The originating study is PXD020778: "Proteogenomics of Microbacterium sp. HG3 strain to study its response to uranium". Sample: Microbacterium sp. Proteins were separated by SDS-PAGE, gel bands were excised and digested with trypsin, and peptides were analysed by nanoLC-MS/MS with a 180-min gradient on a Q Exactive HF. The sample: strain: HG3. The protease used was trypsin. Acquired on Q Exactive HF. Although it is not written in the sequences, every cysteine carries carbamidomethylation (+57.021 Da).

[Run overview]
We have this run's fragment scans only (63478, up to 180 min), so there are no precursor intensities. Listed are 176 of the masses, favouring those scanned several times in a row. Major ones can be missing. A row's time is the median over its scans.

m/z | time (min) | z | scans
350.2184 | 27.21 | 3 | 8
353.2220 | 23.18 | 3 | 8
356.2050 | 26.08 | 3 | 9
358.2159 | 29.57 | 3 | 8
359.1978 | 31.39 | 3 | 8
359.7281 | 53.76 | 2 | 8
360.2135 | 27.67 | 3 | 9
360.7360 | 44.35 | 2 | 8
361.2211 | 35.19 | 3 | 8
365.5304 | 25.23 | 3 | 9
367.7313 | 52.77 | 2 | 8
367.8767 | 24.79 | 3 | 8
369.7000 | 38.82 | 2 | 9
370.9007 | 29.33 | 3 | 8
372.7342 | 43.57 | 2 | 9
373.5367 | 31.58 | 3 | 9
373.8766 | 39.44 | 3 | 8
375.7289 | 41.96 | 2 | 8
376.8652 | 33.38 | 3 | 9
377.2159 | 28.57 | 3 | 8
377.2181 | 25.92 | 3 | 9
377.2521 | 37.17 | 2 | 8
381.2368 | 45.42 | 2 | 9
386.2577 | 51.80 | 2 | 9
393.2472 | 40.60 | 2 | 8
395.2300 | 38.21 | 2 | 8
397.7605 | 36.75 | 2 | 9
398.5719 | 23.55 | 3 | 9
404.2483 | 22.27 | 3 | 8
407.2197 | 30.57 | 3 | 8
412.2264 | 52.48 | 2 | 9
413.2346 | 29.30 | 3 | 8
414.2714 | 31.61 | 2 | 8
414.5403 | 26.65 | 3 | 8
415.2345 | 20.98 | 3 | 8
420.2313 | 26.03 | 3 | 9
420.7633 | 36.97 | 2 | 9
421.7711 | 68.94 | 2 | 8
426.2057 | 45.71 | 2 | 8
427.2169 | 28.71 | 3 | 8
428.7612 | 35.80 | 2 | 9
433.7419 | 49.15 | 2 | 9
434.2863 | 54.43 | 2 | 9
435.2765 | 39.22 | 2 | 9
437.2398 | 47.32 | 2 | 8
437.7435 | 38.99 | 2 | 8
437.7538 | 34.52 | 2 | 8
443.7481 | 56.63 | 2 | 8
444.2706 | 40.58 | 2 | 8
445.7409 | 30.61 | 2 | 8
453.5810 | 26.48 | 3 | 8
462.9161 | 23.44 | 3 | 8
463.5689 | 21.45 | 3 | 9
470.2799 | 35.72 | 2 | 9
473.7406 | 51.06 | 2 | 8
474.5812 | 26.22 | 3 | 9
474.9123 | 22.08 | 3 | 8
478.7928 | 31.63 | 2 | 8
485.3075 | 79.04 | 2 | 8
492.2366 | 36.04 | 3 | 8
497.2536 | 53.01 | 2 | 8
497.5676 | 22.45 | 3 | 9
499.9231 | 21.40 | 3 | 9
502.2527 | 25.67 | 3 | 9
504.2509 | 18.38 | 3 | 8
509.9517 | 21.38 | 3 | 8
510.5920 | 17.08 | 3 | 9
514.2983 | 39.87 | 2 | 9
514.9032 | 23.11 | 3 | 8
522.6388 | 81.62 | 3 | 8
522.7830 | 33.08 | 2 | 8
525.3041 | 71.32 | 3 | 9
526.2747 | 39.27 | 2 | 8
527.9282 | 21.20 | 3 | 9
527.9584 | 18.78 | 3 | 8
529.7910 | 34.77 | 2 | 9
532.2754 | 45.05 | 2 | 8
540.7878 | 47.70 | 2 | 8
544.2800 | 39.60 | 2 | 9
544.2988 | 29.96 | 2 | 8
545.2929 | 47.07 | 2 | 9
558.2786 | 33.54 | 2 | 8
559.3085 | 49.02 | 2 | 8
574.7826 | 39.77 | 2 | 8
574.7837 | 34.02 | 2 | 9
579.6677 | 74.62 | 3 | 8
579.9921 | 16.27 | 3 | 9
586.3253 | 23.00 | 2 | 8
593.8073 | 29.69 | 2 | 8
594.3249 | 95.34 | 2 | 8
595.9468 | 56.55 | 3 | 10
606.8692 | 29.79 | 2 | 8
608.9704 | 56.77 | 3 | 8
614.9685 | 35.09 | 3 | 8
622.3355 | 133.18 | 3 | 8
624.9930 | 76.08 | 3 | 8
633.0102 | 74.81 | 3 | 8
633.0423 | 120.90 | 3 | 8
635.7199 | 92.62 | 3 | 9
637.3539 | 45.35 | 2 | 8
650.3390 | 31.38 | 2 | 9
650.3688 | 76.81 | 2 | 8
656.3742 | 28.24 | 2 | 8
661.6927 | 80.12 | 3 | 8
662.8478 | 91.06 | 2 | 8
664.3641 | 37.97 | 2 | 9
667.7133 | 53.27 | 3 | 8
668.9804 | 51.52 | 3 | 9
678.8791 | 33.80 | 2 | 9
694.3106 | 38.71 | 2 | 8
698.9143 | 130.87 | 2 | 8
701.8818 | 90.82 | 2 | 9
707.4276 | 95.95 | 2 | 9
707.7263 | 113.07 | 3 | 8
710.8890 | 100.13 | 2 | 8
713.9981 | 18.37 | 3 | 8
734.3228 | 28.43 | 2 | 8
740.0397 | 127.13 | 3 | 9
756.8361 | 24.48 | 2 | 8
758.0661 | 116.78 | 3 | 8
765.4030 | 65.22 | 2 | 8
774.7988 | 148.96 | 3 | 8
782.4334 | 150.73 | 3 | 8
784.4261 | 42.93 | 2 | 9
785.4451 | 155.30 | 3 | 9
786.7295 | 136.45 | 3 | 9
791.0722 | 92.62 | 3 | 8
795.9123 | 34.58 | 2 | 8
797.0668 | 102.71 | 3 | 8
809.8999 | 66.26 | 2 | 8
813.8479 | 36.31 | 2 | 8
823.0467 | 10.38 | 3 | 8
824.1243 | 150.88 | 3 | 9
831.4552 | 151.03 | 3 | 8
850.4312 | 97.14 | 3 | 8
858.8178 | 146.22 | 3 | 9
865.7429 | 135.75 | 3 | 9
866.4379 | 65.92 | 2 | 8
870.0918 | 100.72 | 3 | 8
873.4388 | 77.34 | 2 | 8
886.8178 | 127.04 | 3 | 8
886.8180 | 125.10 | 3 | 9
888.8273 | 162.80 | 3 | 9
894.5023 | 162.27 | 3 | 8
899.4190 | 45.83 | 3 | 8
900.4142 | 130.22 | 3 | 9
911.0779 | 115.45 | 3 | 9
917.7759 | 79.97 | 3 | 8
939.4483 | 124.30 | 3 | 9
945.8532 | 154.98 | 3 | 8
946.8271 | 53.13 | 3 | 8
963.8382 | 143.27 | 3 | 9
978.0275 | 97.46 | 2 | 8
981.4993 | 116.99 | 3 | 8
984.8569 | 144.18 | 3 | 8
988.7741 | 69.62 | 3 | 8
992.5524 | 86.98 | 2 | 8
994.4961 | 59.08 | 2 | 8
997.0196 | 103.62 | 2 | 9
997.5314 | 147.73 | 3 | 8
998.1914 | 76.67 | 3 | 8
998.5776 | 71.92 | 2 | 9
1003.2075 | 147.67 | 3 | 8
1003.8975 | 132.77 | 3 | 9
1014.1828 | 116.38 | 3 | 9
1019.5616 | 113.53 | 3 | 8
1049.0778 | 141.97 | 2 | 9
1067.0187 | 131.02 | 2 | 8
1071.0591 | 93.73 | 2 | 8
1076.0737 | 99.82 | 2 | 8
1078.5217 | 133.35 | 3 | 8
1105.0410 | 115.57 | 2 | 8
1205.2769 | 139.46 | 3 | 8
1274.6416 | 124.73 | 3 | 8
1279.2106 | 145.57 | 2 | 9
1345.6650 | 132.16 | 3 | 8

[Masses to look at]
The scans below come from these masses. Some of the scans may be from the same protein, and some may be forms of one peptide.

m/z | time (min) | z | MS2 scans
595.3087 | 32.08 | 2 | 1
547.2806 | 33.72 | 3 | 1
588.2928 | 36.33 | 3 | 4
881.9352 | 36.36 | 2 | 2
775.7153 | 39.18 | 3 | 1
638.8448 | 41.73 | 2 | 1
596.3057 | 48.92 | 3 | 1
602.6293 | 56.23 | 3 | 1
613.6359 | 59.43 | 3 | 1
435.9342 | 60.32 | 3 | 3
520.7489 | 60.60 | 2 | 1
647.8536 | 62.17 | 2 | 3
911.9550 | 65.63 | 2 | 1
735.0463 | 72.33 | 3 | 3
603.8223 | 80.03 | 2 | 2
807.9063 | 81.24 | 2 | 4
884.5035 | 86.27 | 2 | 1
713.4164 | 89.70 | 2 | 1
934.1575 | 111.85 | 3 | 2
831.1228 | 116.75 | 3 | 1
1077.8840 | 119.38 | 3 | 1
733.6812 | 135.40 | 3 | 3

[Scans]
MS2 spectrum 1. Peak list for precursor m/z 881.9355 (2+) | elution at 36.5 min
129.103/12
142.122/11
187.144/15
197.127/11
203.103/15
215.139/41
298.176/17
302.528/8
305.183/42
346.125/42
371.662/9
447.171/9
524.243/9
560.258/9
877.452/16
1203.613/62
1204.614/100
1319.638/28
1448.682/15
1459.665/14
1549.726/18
Annotation: 305.183: y3 +TGK | 877.452: y8 | 1203.613: y11 +PTQ | 215.139: b2 +IT | 560.258: b5 +TED | 129.103: y1-H2O | 197.127: b2-H2O | 298.176: b3-H2O | 187.144: a2 | 203.103: int. TT | 346.125: int. TED | 447.171: int. TTED
Best match: ITTEDPTQGFRPDTGK
Probability: 90%
Could also be: none in contention
From: Pyruvate carboxylase (F6W70_10440, A0AAD3X5Q4, Microbacterium maritypicum)

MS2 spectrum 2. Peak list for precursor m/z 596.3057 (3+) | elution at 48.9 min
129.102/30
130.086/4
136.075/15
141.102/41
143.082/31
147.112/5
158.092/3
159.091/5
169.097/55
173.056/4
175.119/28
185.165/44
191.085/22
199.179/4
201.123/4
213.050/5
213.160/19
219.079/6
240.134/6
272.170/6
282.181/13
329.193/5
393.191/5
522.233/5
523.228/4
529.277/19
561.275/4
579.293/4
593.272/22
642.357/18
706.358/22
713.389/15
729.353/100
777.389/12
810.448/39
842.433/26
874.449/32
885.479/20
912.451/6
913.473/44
Annotation: 175.119: y1 +R | 393.191: y3 +AM(+15.99) | 522.233: y4 +E | 593.272: y5 +A | 706.358: y6 +L | 777.389: y7 +A | 874.449: y8 +P | 729.353: b7 | 842.433: b8 +L | 913.473: b9 +A | 158.092: y1-NH3 | 329.193: y3-CH4SO | 529.277: y5-CH4SO | 642.357: y6-CH4SO | 713.389: y7-CH4SO | 810.448: y8-CH4SO | 885.479: a9 | 240.134: int. APA | 282.181: int. LAP
Best match: RVETAGDLAPALAEAM(+15.99)R
Probability: 90%
Could also be: none in contention
From: Pyruvate carboxylase (F6W70_10440, A0AAD3X5Q4, Microbacterium maritypicum)

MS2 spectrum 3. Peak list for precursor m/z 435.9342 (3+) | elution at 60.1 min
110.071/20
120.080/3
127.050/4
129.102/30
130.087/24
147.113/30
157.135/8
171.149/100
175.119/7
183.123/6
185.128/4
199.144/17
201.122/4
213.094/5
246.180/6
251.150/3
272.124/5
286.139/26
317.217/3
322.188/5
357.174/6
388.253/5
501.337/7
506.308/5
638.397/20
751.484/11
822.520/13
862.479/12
Annotation: 147.113: y1 +K | 246.180: y2 +V | 317.217: y3 +A | 388.253: y4 +A | 501.337: y5 +L | 638.397: y6 +H | 751.484: y7 +L | 822.520: y8 +A | 199.144: b2 +VV | 129.102: y1-H2O | 130.087: y1-NH3 | 171.149: a2 | 157.135: int. LA-CO | 185.128: int. LA | 251.150: int. LH | 272.124: int. VGD | 286.139: int. GDL | 322.188: int. ALH | 357.174: int. GDLA | 110.071: immonium H
Best match: VVGDLALHLAAVK
Probability: 99%
Could also be: none in contention
From: Pyruvate carboxylase (F6W70_10440, A0AAD3X5Q4, Microbacterium maritypicum)

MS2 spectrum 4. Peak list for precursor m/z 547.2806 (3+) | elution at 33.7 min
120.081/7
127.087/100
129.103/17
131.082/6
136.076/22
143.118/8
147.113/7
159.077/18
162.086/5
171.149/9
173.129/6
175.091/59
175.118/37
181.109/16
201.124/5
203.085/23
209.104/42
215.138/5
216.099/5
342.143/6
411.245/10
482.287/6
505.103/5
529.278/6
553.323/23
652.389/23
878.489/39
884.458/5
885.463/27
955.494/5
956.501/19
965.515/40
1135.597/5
Annotation: 175.118: y1 +R | 411.245: y3 +HV | 482.287: y4 +A | 553.323: y5 +A | 652.389: y6 +V | 878.489: y8 +PE | 965.515: y9 +S | 203.085: b2 +AM | 175.091: a2 | 131.082: int. TG-CO | 159.077: int. TG | 173.129: int. IS-CO | 181.109: int. AH-CO | 201.124: int. IS | 209.104: int. AH | 216.099: int. TGG
Best match: AMTGGSGISPEVAAHVR
Probability: 99%
Could also be: none in contention

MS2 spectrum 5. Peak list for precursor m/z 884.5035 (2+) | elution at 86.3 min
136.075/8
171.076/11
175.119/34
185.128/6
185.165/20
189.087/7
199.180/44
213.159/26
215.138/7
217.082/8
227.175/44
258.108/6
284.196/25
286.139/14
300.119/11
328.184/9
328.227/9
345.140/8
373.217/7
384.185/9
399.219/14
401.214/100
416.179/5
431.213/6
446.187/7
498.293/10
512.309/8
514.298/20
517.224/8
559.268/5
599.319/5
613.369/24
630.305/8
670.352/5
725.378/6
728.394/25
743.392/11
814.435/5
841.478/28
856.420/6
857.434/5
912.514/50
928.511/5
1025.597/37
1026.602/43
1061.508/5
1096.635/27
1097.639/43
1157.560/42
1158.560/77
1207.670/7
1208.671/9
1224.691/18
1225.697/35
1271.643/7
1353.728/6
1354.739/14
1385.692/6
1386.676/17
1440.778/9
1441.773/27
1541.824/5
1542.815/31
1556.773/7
Annotation: 175.119: y1 +R | 401.214: y3 +PE | 514.298: y4 +I | 613.369: y5 +V | 728.394: y6 +D | 841.478: y7 +L | 912.514: y8 +A | 1025.597: y9 +L | 1096.635: y10 +A | 1224.691: y11 +Q | 1353.728: y12 +E | 1440.778: y13 +S | 1541.824: y14 +T | 227.175: b2 +IL | 328.227: b3 +T | 743.392: b7 | 384.185: y3-NH3 | 1207.670: y11-NH3 | 725.378: b7-H2O | 199.180: a2 | 171.076: int. TS-H2O | 185.128: int. AL | 185.165: int. VI-CO | 189.087: int. TS | 213.159: int. VI | 215.138: int. LT | 217.082: int. SE | 258.108: int. EQ | 328.184: int. LDV | 345.140: int. SEQ | 416.179: int. SEQA | 431.213: int. LTSE | 446.187: int. TSEQ | 1026.602: y9 isotope | 1208.671: y11-NH3 isotope
Best match: ILTSEQALALDVIPER
Probability: 65%
Could also be: IITSEQALALDVIPER, probability 20%

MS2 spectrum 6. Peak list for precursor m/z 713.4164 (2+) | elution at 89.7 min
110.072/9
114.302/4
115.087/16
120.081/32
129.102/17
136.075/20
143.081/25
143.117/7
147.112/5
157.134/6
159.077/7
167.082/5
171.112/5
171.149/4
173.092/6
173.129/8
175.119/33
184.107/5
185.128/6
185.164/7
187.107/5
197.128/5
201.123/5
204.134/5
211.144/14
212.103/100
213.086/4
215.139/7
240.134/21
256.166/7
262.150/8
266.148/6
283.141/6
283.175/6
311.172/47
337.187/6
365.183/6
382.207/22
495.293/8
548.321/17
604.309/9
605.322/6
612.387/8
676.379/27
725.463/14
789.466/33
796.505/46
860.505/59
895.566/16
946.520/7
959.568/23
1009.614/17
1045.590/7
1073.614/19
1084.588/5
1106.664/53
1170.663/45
Annotation: 175.119: y1 +R | 548.321: y4 +M(+15.99)LL | 676.379: y5 +Q | 789.466: y6 +I | 860.505: y7 +A | 959.568: y8 +V | 1073.614: y9 +N | 1170.663: y10 +P | 143.081: b2 +AA | 256.166: b3 +L | 612.387: y5-CH4SO | 725.463: y6-CH4SO | 796.505: y7-CH4SO | 1009.614: y9-CH4SO | 1106.664: y10-CH4SO | 115.087: a2 | 311.172: int. PNV | 382.207: int. PNVA | 495.293: int. PNVAI
Best match: AALPNVAIQM(+15.99)LLR
Probability: 99%
Could also be: none in contention
From: Pyruvate carboxylase (F6W70_10440, A0AAD3X5Q4, Microbacterium maritypicum)

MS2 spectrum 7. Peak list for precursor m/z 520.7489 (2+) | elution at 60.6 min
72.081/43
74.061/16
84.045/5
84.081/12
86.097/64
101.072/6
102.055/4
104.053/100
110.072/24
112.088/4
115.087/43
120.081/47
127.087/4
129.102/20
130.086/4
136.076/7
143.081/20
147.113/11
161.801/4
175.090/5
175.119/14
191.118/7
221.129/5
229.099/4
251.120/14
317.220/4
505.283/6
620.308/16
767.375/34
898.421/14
Annotation: 147.113: y1 +K | 317.220: y3 +GI | 505.283: y5 +GM | 620.308: y6 +D | 767.375: y7 +F | 898.421: y8 +M | 143.081: b2 +AA | 129.102: y1-H2O | 130.086: y1-NH3 | 115.087: a2 | 84.081: immonium K-NH3 | 86.097: immonium L/I | 104.053: immonium M | 120.081: immonium F
Best match: AAMFDGMGIK
Probability: 99%
Could also be: none in contention

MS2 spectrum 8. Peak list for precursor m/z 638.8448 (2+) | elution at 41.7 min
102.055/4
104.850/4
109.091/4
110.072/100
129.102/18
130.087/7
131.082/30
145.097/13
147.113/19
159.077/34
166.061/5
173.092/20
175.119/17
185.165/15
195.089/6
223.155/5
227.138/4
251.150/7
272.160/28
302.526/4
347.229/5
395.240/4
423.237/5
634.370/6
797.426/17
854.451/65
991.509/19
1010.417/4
Annotation: 175.119: y1 +R | 634.370: y6 | 797.426: y7 +Y | 854.451: y8 +G | 991.509: y9 +H | 173.092: b2 +TA | 423.237: b4 +LH | 145.097: a2 | 395.240: a4 | 195.089: int. HG | 223.155: int. LH-CO | 251.150: int. LH | 110.072: immonium H
Best match: TALHGYAVAFAR
Probability: 99%
Could also be: none in contention
From: Pyruvate carboxylase (F6W70_10440, A0AAD3X5Q4, Microbacterium maritypicum)

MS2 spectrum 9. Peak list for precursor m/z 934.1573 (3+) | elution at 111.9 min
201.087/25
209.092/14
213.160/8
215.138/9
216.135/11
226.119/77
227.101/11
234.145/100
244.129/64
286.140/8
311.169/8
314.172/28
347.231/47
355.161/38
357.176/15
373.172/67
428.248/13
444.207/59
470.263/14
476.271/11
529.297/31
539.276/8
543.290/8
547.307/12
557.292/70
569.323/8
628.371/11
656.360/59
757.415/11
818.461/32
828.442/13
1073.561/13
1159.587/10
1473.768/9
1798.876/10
Annotation: 234.145: y2 +SK | 347.231: y3 +I | 476.271: y4 +E | 547.307: y5 +A | 818.461: y8 +GTL | 244.129: b2 +DK | 373.172: b3 +E | 444.207: b4 +A | 557.292: b5 +L | 656.360: b6 +V | 757.415: b7 +T | 828.442: b8 +A | 529.297: y5-H2O | 226.119: b2-H2O | 227.101: b2-NH3 | 355.161: b3-H2O | 539.276: b5-H2O | 216.135: a2 | 628.371: a6 | 201.087: int. EA | 213.160: int. LV | 215.138: int. TL | 286.140: int. AVD | 314.172: int. EAL | 357.176: int. DGAL
Best match: DKEALVTAVDGALDELRADGTLAEISK
Probability: 90%
Could also be: none in contention

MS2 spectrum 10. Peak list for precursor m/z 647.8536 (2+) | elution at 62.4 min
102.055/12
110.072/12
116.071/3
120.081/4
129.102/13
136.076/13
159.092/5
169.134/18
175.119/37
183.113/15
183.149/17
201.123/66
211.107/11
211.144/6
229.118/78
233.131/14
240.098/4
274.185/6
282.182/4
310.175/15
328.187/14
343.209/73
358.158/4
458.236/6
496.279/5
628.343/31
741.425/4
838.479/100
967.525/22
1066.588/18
Annotation: 175.119: y1 +R | 343.209: y3 +PA | 458.236: y4 +D | 628.343: y6 +GL | 741.425: y7 +L | 838.479: y8 +P | 967.525: y9 +E | 1066.588: y10 +V | 229.118: b2 +EV | 328.187: b3 +V | 211.107: b2-H2O | 310.175: b3-H2O | 102.055: a1 | 201.123: a2 | 183.149: int. PL-CO | 211.144: int. PL | 496.279: int. PLGLD
Best match: EVVEPLGLDPAR
Probability: 99%
Could also be: none in contention

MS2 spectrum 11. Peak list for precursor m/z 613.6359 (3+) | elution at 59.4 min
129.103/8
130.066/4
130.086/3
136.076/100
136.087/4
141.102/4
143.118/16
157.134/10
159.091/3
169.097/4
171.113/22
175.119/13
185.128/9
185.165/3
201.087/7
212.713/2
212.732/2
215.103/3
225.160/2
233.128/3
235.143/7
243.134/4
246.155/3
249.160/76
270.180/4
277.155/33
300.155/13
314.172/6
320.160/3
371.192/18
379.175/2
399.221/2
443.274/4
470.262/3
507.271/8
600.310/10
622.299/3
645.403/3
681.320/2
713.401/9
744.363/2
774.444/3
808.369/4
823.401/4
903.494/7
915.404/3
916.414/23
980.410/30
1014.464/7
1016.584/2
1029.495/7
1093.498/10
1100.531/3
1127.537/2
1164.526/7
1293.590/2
Annotation: 175.119: y1 +R | 379.175: y3 +GM(+15.99) | 507.271: y4 +K | 622.299: y5 +D | 808.369: y7 +AD | 980.410: y9 +GD | 1093.498: y10 +I | 1164.526: y11 +A | 1293.590: y12 +E | 277.155: b2 +LY | 443.274: y4-CH4SO | 744.363: y7-CH4SO | 916.414: y9-CH4SO | 1029.495: y10-CH4SO | 1100.531: y11-CH4SO | 249.160: a2 | 143.118: int. GL-CO | 157.134: int. AI-CO | 171.113: int. GL | 185.128: int. AI | 201.087: int. EA | 243.134: int. LE | 270.180: int. VGL | 300.155: int. GLE | 314.172: int. LEA | 320.160: int. YVG | 371.192: int. GLEA | 399.221: int. VGLE | 136.076: immonium Y
Best match: LYVGLEAIGDADDKGM(+15.99)R
Probability: 99%
Could also be: none in contention
From: Pyruvate carboxylase (F6W70_10440, A0AAD3X5Q4, Microbacterium maritypicum)
Probably mixed in: HVSDELAAIEEAGLTKR/3 at m/z 613.66, with 645.403: y6 | 681.320: b6 | 774.444: y7 | 903.494: y8

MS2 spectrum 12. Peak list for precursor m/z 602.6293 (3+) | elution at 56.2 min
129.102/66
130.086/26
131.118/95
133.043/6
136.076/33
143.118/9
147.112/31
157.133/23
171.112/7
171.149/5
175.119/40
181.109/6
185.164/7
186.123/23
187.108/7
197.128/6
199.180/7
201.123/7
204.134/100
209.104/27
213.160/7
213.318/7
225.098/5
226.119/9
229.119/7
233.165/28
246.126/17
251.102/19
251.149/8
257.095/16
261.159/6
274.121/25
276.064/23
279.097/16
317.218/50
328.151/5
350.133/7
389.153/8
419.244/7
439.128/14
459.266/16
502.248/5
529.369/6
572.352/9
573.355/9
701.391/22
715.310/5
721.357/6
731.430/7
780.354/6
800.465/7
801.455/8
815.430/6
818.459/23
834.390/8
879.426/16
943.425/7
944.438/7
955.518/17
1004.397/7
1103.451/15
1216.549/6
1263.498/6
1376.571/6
Annotation: 147.112: y1 +K | 204.134: y2 +G | 317.218: y3 +I | 529.369: y5 +VI | 731.430: y7 +SD | 818.459: y8 +S | 955.518: y9 +H | 274.121: b2 +LC | 389.153: b3 +D | 1376.571: b12 | 129.102: y1-H2O | 130.086: y1-NH3 | 186.123: y2-H2O | 187.108: y2-NH3 | 246.126: a2 | 350.133: int. DYA | 439.128: int. CDY | 133.043: immonium C(cam) | 136.076: immonium Y
Best match: LCDYADLHSSDVIIGK
Probability: 99%
Could also be: none in contention

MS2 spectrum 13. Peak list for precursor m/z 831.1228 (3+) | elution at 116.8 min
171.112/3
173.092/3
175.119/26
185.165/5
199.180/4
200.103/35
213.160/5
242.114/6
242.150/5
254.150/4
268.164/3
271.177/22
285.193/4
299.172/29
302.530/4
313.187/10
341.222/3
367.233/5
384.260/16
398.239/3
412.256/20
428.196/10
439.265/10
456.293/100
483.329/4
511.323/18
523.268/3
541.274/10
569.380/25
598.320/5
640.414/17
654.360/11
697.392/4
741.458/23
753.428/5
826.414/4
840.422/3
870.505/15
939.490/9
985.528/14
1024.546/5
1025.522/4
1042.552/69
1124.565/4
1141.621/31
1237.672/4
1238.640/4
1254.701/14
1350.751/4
Annotation: 175.119: y1 +R | 456.293: y4 +PAI | 569.380: y5 +I | 285.193: y5++ | 640.414: y6 +A | 741.458: y7 +T | 870.505: y8 +E | 985.528: y9 +D | 1042.552: y10 +G | 1141.621: y11 +V | 1254.701: y12 +L | 200.103: b3 +GAA | 299.172: b4 +V | 412.256: b5 +L | 511.323: b6 +V | 697.392: b8 +GE | 1124.565: b12 | 1237.672: b13 +L | 1350.751: b14 +L | 271.177: y2-NH3 | 439.265: y4-NH3 | 1024.546: y10-H2O | 1025.522: y10-NH3 | 384.260: a5 | 483.329: a6 | 171.112: int. AV | 173.092: int. TA | 185.165: int. VL-CO | 213.160: int. VL | 242.114: int. PGS | 242.150: int. AAV | 428.196: int. PGSW | 541.274: int. PGSWL | 654.360: int. PGSWLL
Best match: GAAVLVGEPGSWLLVGDETAIPAIR
Probability: 99%
Could also be: none in contention

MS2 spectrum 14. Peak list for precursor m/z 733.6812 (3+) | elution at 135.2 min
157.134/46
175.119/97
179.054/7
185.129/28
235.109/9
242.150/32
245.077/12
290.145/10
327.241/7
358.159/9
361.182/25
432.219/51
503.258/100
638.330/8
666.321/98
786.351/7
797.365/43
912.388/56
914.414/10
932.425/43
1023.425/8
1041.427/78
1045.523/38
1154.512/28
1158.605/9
Annotation: 175.119: y1 +R | 290.145: y2 +D | 361.182: y3 +A | 432.219: y4 +A | 503.258: y5 +A | 666.321: y6 +Y | 797.365: y7 +M | 912.388: y8 +D | 1041.427: y9 +E | 1154.512: y10 +I | 185.129: b2 +AL | 242.150: b3 +G | 932.425: b9 | 1045.523: b10 +L | 1158.605: b11 +I | 1023.425: y9-H2O | 914.414: b9-H2O | 157.134: a2 | 235.109: int. YA | 245.077: int. ED | 358.159: int. IED
Best match: ALGLADDFELIEDMYAAADR
Probability: 99%
Could also be: none in contention
From: Pyruvate carboxylase (F6W70_10440, A0AAD3X5Q4, Microbacterium maritypicum)

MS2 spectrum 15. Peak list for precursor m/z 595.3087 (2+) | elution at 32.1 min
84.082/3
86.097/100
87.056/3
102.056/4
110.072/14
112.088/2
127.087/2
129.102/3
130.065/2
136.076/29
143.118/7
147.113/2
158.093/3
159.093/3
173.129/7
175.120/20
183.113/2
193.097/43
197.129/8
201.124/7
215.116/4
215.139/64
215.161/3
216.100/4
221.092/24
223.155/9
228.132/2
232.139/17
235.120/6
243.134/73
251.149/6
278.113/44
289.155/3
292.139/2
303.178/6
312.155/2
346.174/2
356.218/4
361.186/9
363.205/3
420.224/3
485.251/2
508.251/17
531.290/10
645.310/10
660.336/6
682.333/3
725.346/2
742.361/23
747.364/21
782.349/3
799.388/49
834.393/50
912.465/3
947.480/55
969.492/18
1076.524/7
Annotation: 175.120: y1 +R | 303.178: y2 +Q | 531.290: y4 +EV | 660.336: y5 +E | 747.364: y6 +S | 834.393: y7 +S | 947.480: y8 +L | 1076.524: y9 +E | 243.134: b2 +LE | 356.218: b3 +L | 158.093: y1-NH3 | 215.139: a2 | 173.129: int. LS-CO | 183.113: int. LS-H2O | 201.124: int. LS | 86.097: immonium L/I | 102.056: immonium E | 112.088: immonium R-NH3
Best match: LELSSEEVQR
Probability: 99%
Could also be: none in contention
Probably mixed in: GYGLGPHFEGR/2 at m/z 595.29, with 221.092: b2 | 232.139: y2 | 278.113: b3 | 361.186: y3 | 508.251: y4 | 645.310: y5 | 682.333: b7 | 742.361: y6 | 799.388: y7 | 912.465: y8 | 969.492: y9

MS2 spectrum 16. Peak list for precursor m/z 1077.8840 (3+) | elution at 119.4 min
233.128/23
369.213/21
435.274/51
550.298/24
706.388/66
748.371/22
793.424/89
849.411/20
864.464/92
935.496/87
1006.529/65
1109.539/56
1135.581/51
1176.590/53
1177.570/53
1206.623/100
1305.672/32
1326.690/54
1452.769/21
Annotation: 435.274: y3 +IFR | 550.298: y4 +D | 706.388: y6 +GV | 793.424: y7 +S | 864.464: y8 +A | 935.496: y9 +A | 1006.529: y10 +A | 1135.581: y11 +E | 1206.623: y12 +A | 1305.672: y13 +V | 1452.769: y14 +F | 748.371: b7 | 849.411: b8 +T | 1109.539: b10 +PY | 369.213: int. PTAV
Best match: GRNTVGYTPYPTAVTEAFVAEAAASGVDIFR picked at isotope +1
Probability: 90%
Could also be: none in contention
From: Pyruvate carboxylase (F6W70_10440, A0AAD3X5Q4, Microbacterium maritypicum)

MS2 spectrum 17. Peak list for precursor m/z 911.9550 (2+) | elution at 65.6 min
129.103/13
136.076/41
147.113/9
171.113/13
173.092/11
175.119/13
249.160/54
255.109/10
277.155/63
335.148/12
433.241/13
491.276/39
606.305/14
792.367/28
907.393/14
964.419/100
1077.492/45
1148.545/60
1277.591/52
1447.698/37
Against scan 11, the neutral mass is about 15.99 Da lighter. The peaks in common include scan 11's b2 and y1. Shifted by that mass: scan 11's y4 to 491.276, y5 to 606.305, y7 to 792.367, y9 to 964.419, y10 to 1077.492.
Annotation: 175.119: y1 +R | 491.276: y4 +KGM | 606.305: y5 +D | 792.367: y7 +AD | 907.393: y8 +D | 964.419: y9 +G | 1077.492: y10 +I | 1148.545: y11 +A | 1277.591: y12 +E | 1447.698: y14 +GL | 277.155: b2 +LY | 433.241: b4 +VG | 249.160: a2 | 171.113: int. GL | 136.076: immonium Y
Best match: LYVGLEAIGDADDKGMR
Probability: 99%
Could also be: none in contention
From: Pyruvate carboxylase (F6W70_10440, A0AAD3X5Q4, Microbacterium maritypicum)

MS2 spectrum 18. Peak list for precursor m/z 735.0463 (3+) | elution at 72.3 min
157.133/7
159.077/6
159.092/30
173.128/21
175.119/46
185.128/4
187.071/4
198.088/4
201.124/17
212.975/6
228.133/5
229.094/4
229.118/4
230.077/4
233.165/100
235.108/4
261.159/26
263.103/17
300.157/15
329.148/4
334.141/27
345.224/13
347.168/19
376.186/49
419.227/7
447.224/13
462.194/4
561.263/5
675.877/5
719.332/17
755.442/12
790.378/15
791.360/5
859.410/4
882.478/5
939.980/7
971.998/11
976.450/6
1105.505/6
Annotation: 175.119: y1 +R | 345.224: y3 +AV | 755.442: y7 | 971.998: y17++ | 261.159: b2 +IF | 376.186: b3 +D | 447.224: b4 +A | 233.165: a2 | 419.227: a4 | 157.133: int. AL-CO | 159.077: int. DA-CO | 185.128: int. AL | 187.071: int. DA | 201.124: int. VE-CO | 228.133: int. LN | 229.118: int. VE | 230.077: int. ND | 235.108: int. FD-CO | 263.103: int. FD | 300.157: int. DAL | 329.148: int. NDV | 334.141: int. FDA
Best match: IFDALNDVEQM(+15.99)RPAIEAVR
Probability: 90%
Could also be: none in contention
From: Pyruvate carboxylase (F6W70_10440, A0AAD3X5Q4, Microbacterium maritypicum)

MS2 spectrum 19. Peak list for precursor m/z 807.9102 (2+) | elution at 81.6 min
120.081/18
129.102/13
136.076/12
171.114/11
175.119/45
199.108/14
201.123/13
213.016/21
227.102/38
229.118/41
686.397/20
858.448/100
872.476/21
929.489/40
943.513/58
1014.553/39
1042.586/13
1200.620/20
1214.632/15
Annotation: 175.119: y1 +R | 858.448: y8 | 929.489: y9 +A | 1042.586: y10 +L | 1214.632: y12 +GD | 229.118: b2 +VE | 201.123: a2
Best match: VETAGDLAPALAEAMR
Probability: 90%
Could also be: none in contention
From: Pyruvate carboxylase (F6W70_10440, A0AAD3X5Q4, Microbacterium maritypicum)
Probably mixed in: TSPEWAAWANGVAVR/2 at m/z 807.90, with 686.397: y7 | 872.476: y8 | 943.513: y9 | 1014.553: y10 | 1200.620: y11

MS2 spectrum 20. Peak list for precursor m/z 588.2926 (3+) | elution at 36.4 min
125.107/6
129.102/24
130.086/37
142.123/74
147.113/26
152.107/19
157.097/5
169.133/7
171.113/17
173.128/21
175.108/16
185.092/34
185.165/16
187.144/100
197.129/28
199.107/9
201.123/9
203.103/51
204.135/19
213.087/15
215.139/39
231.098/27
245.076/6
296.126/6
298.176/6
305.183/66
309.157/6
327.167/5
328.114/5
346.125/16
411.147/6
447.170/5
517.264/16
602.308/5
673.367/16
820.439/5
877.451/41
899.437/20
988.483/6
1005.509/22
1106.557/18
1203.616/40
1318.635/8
The same neutral mass as scan 1, in a different charge state and at about the same time. Shared peaks include that scan's b2, y3, y8 and y11.
Annotation: 147.113: y1 +K | 204.135: y2 +G | 305.183: y3 +T | 517.264: y5 +PD | 673.367: y6 +R | 820.439: y7 +F | 877.451: y8 +G | 1005.509: y9 +Q | 1106.557: y10 +T | 1203.616: y11 +P | 602.308: y11++ | 1318.635: y12 +D | 215.139: b2 +IT | 129.102: y1-H2O | 130.086: y1-NH3 | 988.483: y9-NH3 | 197.129: b2-H2O | 298.176: b3-H2O | 187.144: a2 | 171.113: int. PT-CO | 175.108: int. TT-CO | 185.092: int. DP-CO | 199.107: int. PT | 203.103: int. TT | 213.087: int. DP | 231.098: int. TE | 245.076: int. ED | 309.157: int. PTQ-H2O | 327.167: int. PTQ | 328.114: int. TED-H2O | 346.125: int. TED | 447.170: int. TTED
Best match: ITTEDPTQGFRPDTGK
Probability: 99%
Could also be: none in contention
From: Pyruvate carboxylase (F6W70_10440, A0AAD3X5Q4, Microbacterium maritypicum)

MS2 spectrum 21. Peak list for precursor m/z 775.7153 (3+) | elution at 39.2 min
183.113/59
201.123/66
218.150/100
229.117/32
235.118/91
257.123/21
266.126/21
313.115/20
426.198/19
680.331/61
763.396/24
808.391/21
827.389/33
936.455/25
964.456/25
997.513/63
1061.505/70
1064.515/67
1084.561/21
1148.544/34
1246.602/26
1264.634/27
Annotation: 218.150: y2 +AK | 827.389: y7 | 964.456: y8 +H | 1061.505: y9 +P | 1148.544: y10 +S | 229.117: b2 +LD | 680.331: b7 | 808.391: b8 +Q | 936.455: b10 +GA | 1064.515: b11 +Q | 1264.634: b13 +IS | 763.396: y7-CH4SO | 997.513: y9-CH4SO | 426.198: b5-H2O | 1246.602: b13-H2O | 201.123: a2 | 235.118: int. PH | 257.123: int. QGA | 266.126: int. HQ
Best match: LDGGTVHQGAQISPHFDSM(+15.99)LAK
Probability: 65%
Could also be: LDGGTVHQGAQISPHFDSMLSK, probability 25%
From: Pyruvate carboxylase (F6W70_10440, A0AAD3X5Q4, Microbacterium maritypicum), if the peptide is right

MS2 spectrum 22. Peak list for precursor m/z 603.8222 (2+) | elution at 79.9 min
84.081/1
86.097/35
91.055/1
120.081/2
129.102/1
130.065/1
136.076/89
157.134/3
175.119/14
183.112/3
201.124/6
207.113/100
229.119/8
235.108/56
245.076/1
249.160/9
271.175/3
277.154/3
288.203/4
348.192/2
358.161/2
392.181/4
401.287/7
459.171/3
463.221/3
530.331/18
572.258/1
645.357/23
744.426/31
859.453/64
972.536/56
Annotation: 175.119: y1 +R | 288.203: y2 +I | 401.287: y3 +I | 530.331: y4 +E | 645.357: y5 +D | 744.426: y6 +V | 859.453: y7 +D | 972.536: y8 +L | 235.108: b2 +AY | 348.192: b3 +L | 463.221: b4 +D | 271.175: y2-NH3 | 207.113: a2 | 201.124: int. LD-CO | 229.119: int. LD | 245.076: int. DE | 249.160: int. YL-CO | 277.154: int. YL | 358.161: int. DEI | 392.181: int. YLD | 459.171: int. DVDE | 86.097: immonium L/I | 136.076: immonium Y
Best match: AYLDVDEIIR
Probability: 99%
Could also be: none in contention
From: Pyruvate carboxylase (F6W70_10440, A0AAD3X5Q4, Microbacterium maritypicum) (or a close relative)

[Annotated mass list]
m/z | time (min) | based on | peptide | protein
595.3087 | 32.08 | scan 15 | LELSSEEVQR | -
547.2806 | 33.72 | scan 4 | AMTGGSGISPEVAAHVR | -
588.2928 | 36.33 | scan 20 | ITTEDPTQGFRPDTGK | Pyruvate carboxylase (A0AAD3X5Q4)
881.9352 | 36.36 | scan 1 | ITTEDPTQGFRPDTGK | Pyruvate carboxylase (A0AAD3X5Q4)
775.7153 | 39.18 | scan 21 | LDGGTVHQGAQISPHFDSM(+15.99)LAK (uncertain) | Pyruvate carboxylase (A0AAD3X5Q4), if the peptide is right
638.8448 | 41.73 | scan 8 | TALHGYAVAFAR | Pyruvate carboxylase (A0AAD3X5Q4)
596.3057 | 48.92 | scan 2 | RVETAGDLAPALAEAM(+15.99)R | Pyruvate carboxylase (A0AAD3X5Q4)
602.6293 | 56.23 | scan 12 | LCDYADLHSSDVIIGK | -
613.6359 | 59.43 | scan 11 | LYVGLEAIGDADDKGM(+15.99)R | Pyruvate carboxylase (A0AAD3X5Q4)
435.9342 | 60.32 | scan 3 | VVGDLALHLAAVK | Pyruvate carboxylase (A0AAD3X5Q4)
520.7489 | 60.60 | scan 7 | AAMFDGMGIK | -
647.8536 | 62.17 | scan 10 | EVVEPLGLDPAR | -
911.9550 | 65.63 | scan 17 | LYVGLEAIGDADDKGMR | Pyruvate carboxylase (A0AAD3X5Q4)
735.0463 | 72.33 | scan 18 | IFDALNDVEQM(+15.99)RPAIEAVR | Pyruvate carboxylase (A0AAD3X5Q4)
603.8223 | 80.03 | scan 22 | AYLDVDEIIR | Pyruvate carboxylase (A0AAD3X5Q4) (or a close relative)
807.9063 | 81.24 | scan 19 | VETAGDLAPALAEAMR | Pyruvate carboxylase (A0AAD3X5Q4)
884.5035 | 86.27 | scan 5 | ILTSEQALALDVIPER (I or L uncertain) | -
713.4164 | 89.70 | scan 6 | AALPNVAIQM(+15.99)LLR | Pyruvate carboxylase (A0AAD3X5Q4)
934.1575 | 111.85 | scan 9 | DKEALVTAVDGALDELRADGTLAEISK | -
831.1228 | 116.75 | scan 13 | GAAVLVGEPGSWLLVGDETAIPAIR | -
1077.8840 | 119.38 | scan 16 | GRNTVGYTPYPTAVTEAFVAEAAASGVDIFR picked at isotope +1 | Pyruvate carboxylase (A0AAD3X5Q4)
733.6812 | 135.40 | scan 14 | ALGLADDFELIEDMYAAADR | Pyruvate carboxylase (A0AAD3X5Q4)

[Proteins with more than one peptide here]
- Scans 1, 2, 3, 6, 8, 11, 14, 16, 17, 18, 19, 20 and 22: 11 peptides of Pyruvate carboxylase (F6W70_10440, A0AAD3X5Q4, Microbacterium maritypicum). These scans cover residues 60-69, 170-186, 253-264, 346-361, 598-660, 844-863, 877-889 and 1013-1029 of its 1135 residues. 1 of the peptides could also come from a close relative. Scan 21 may belong here too.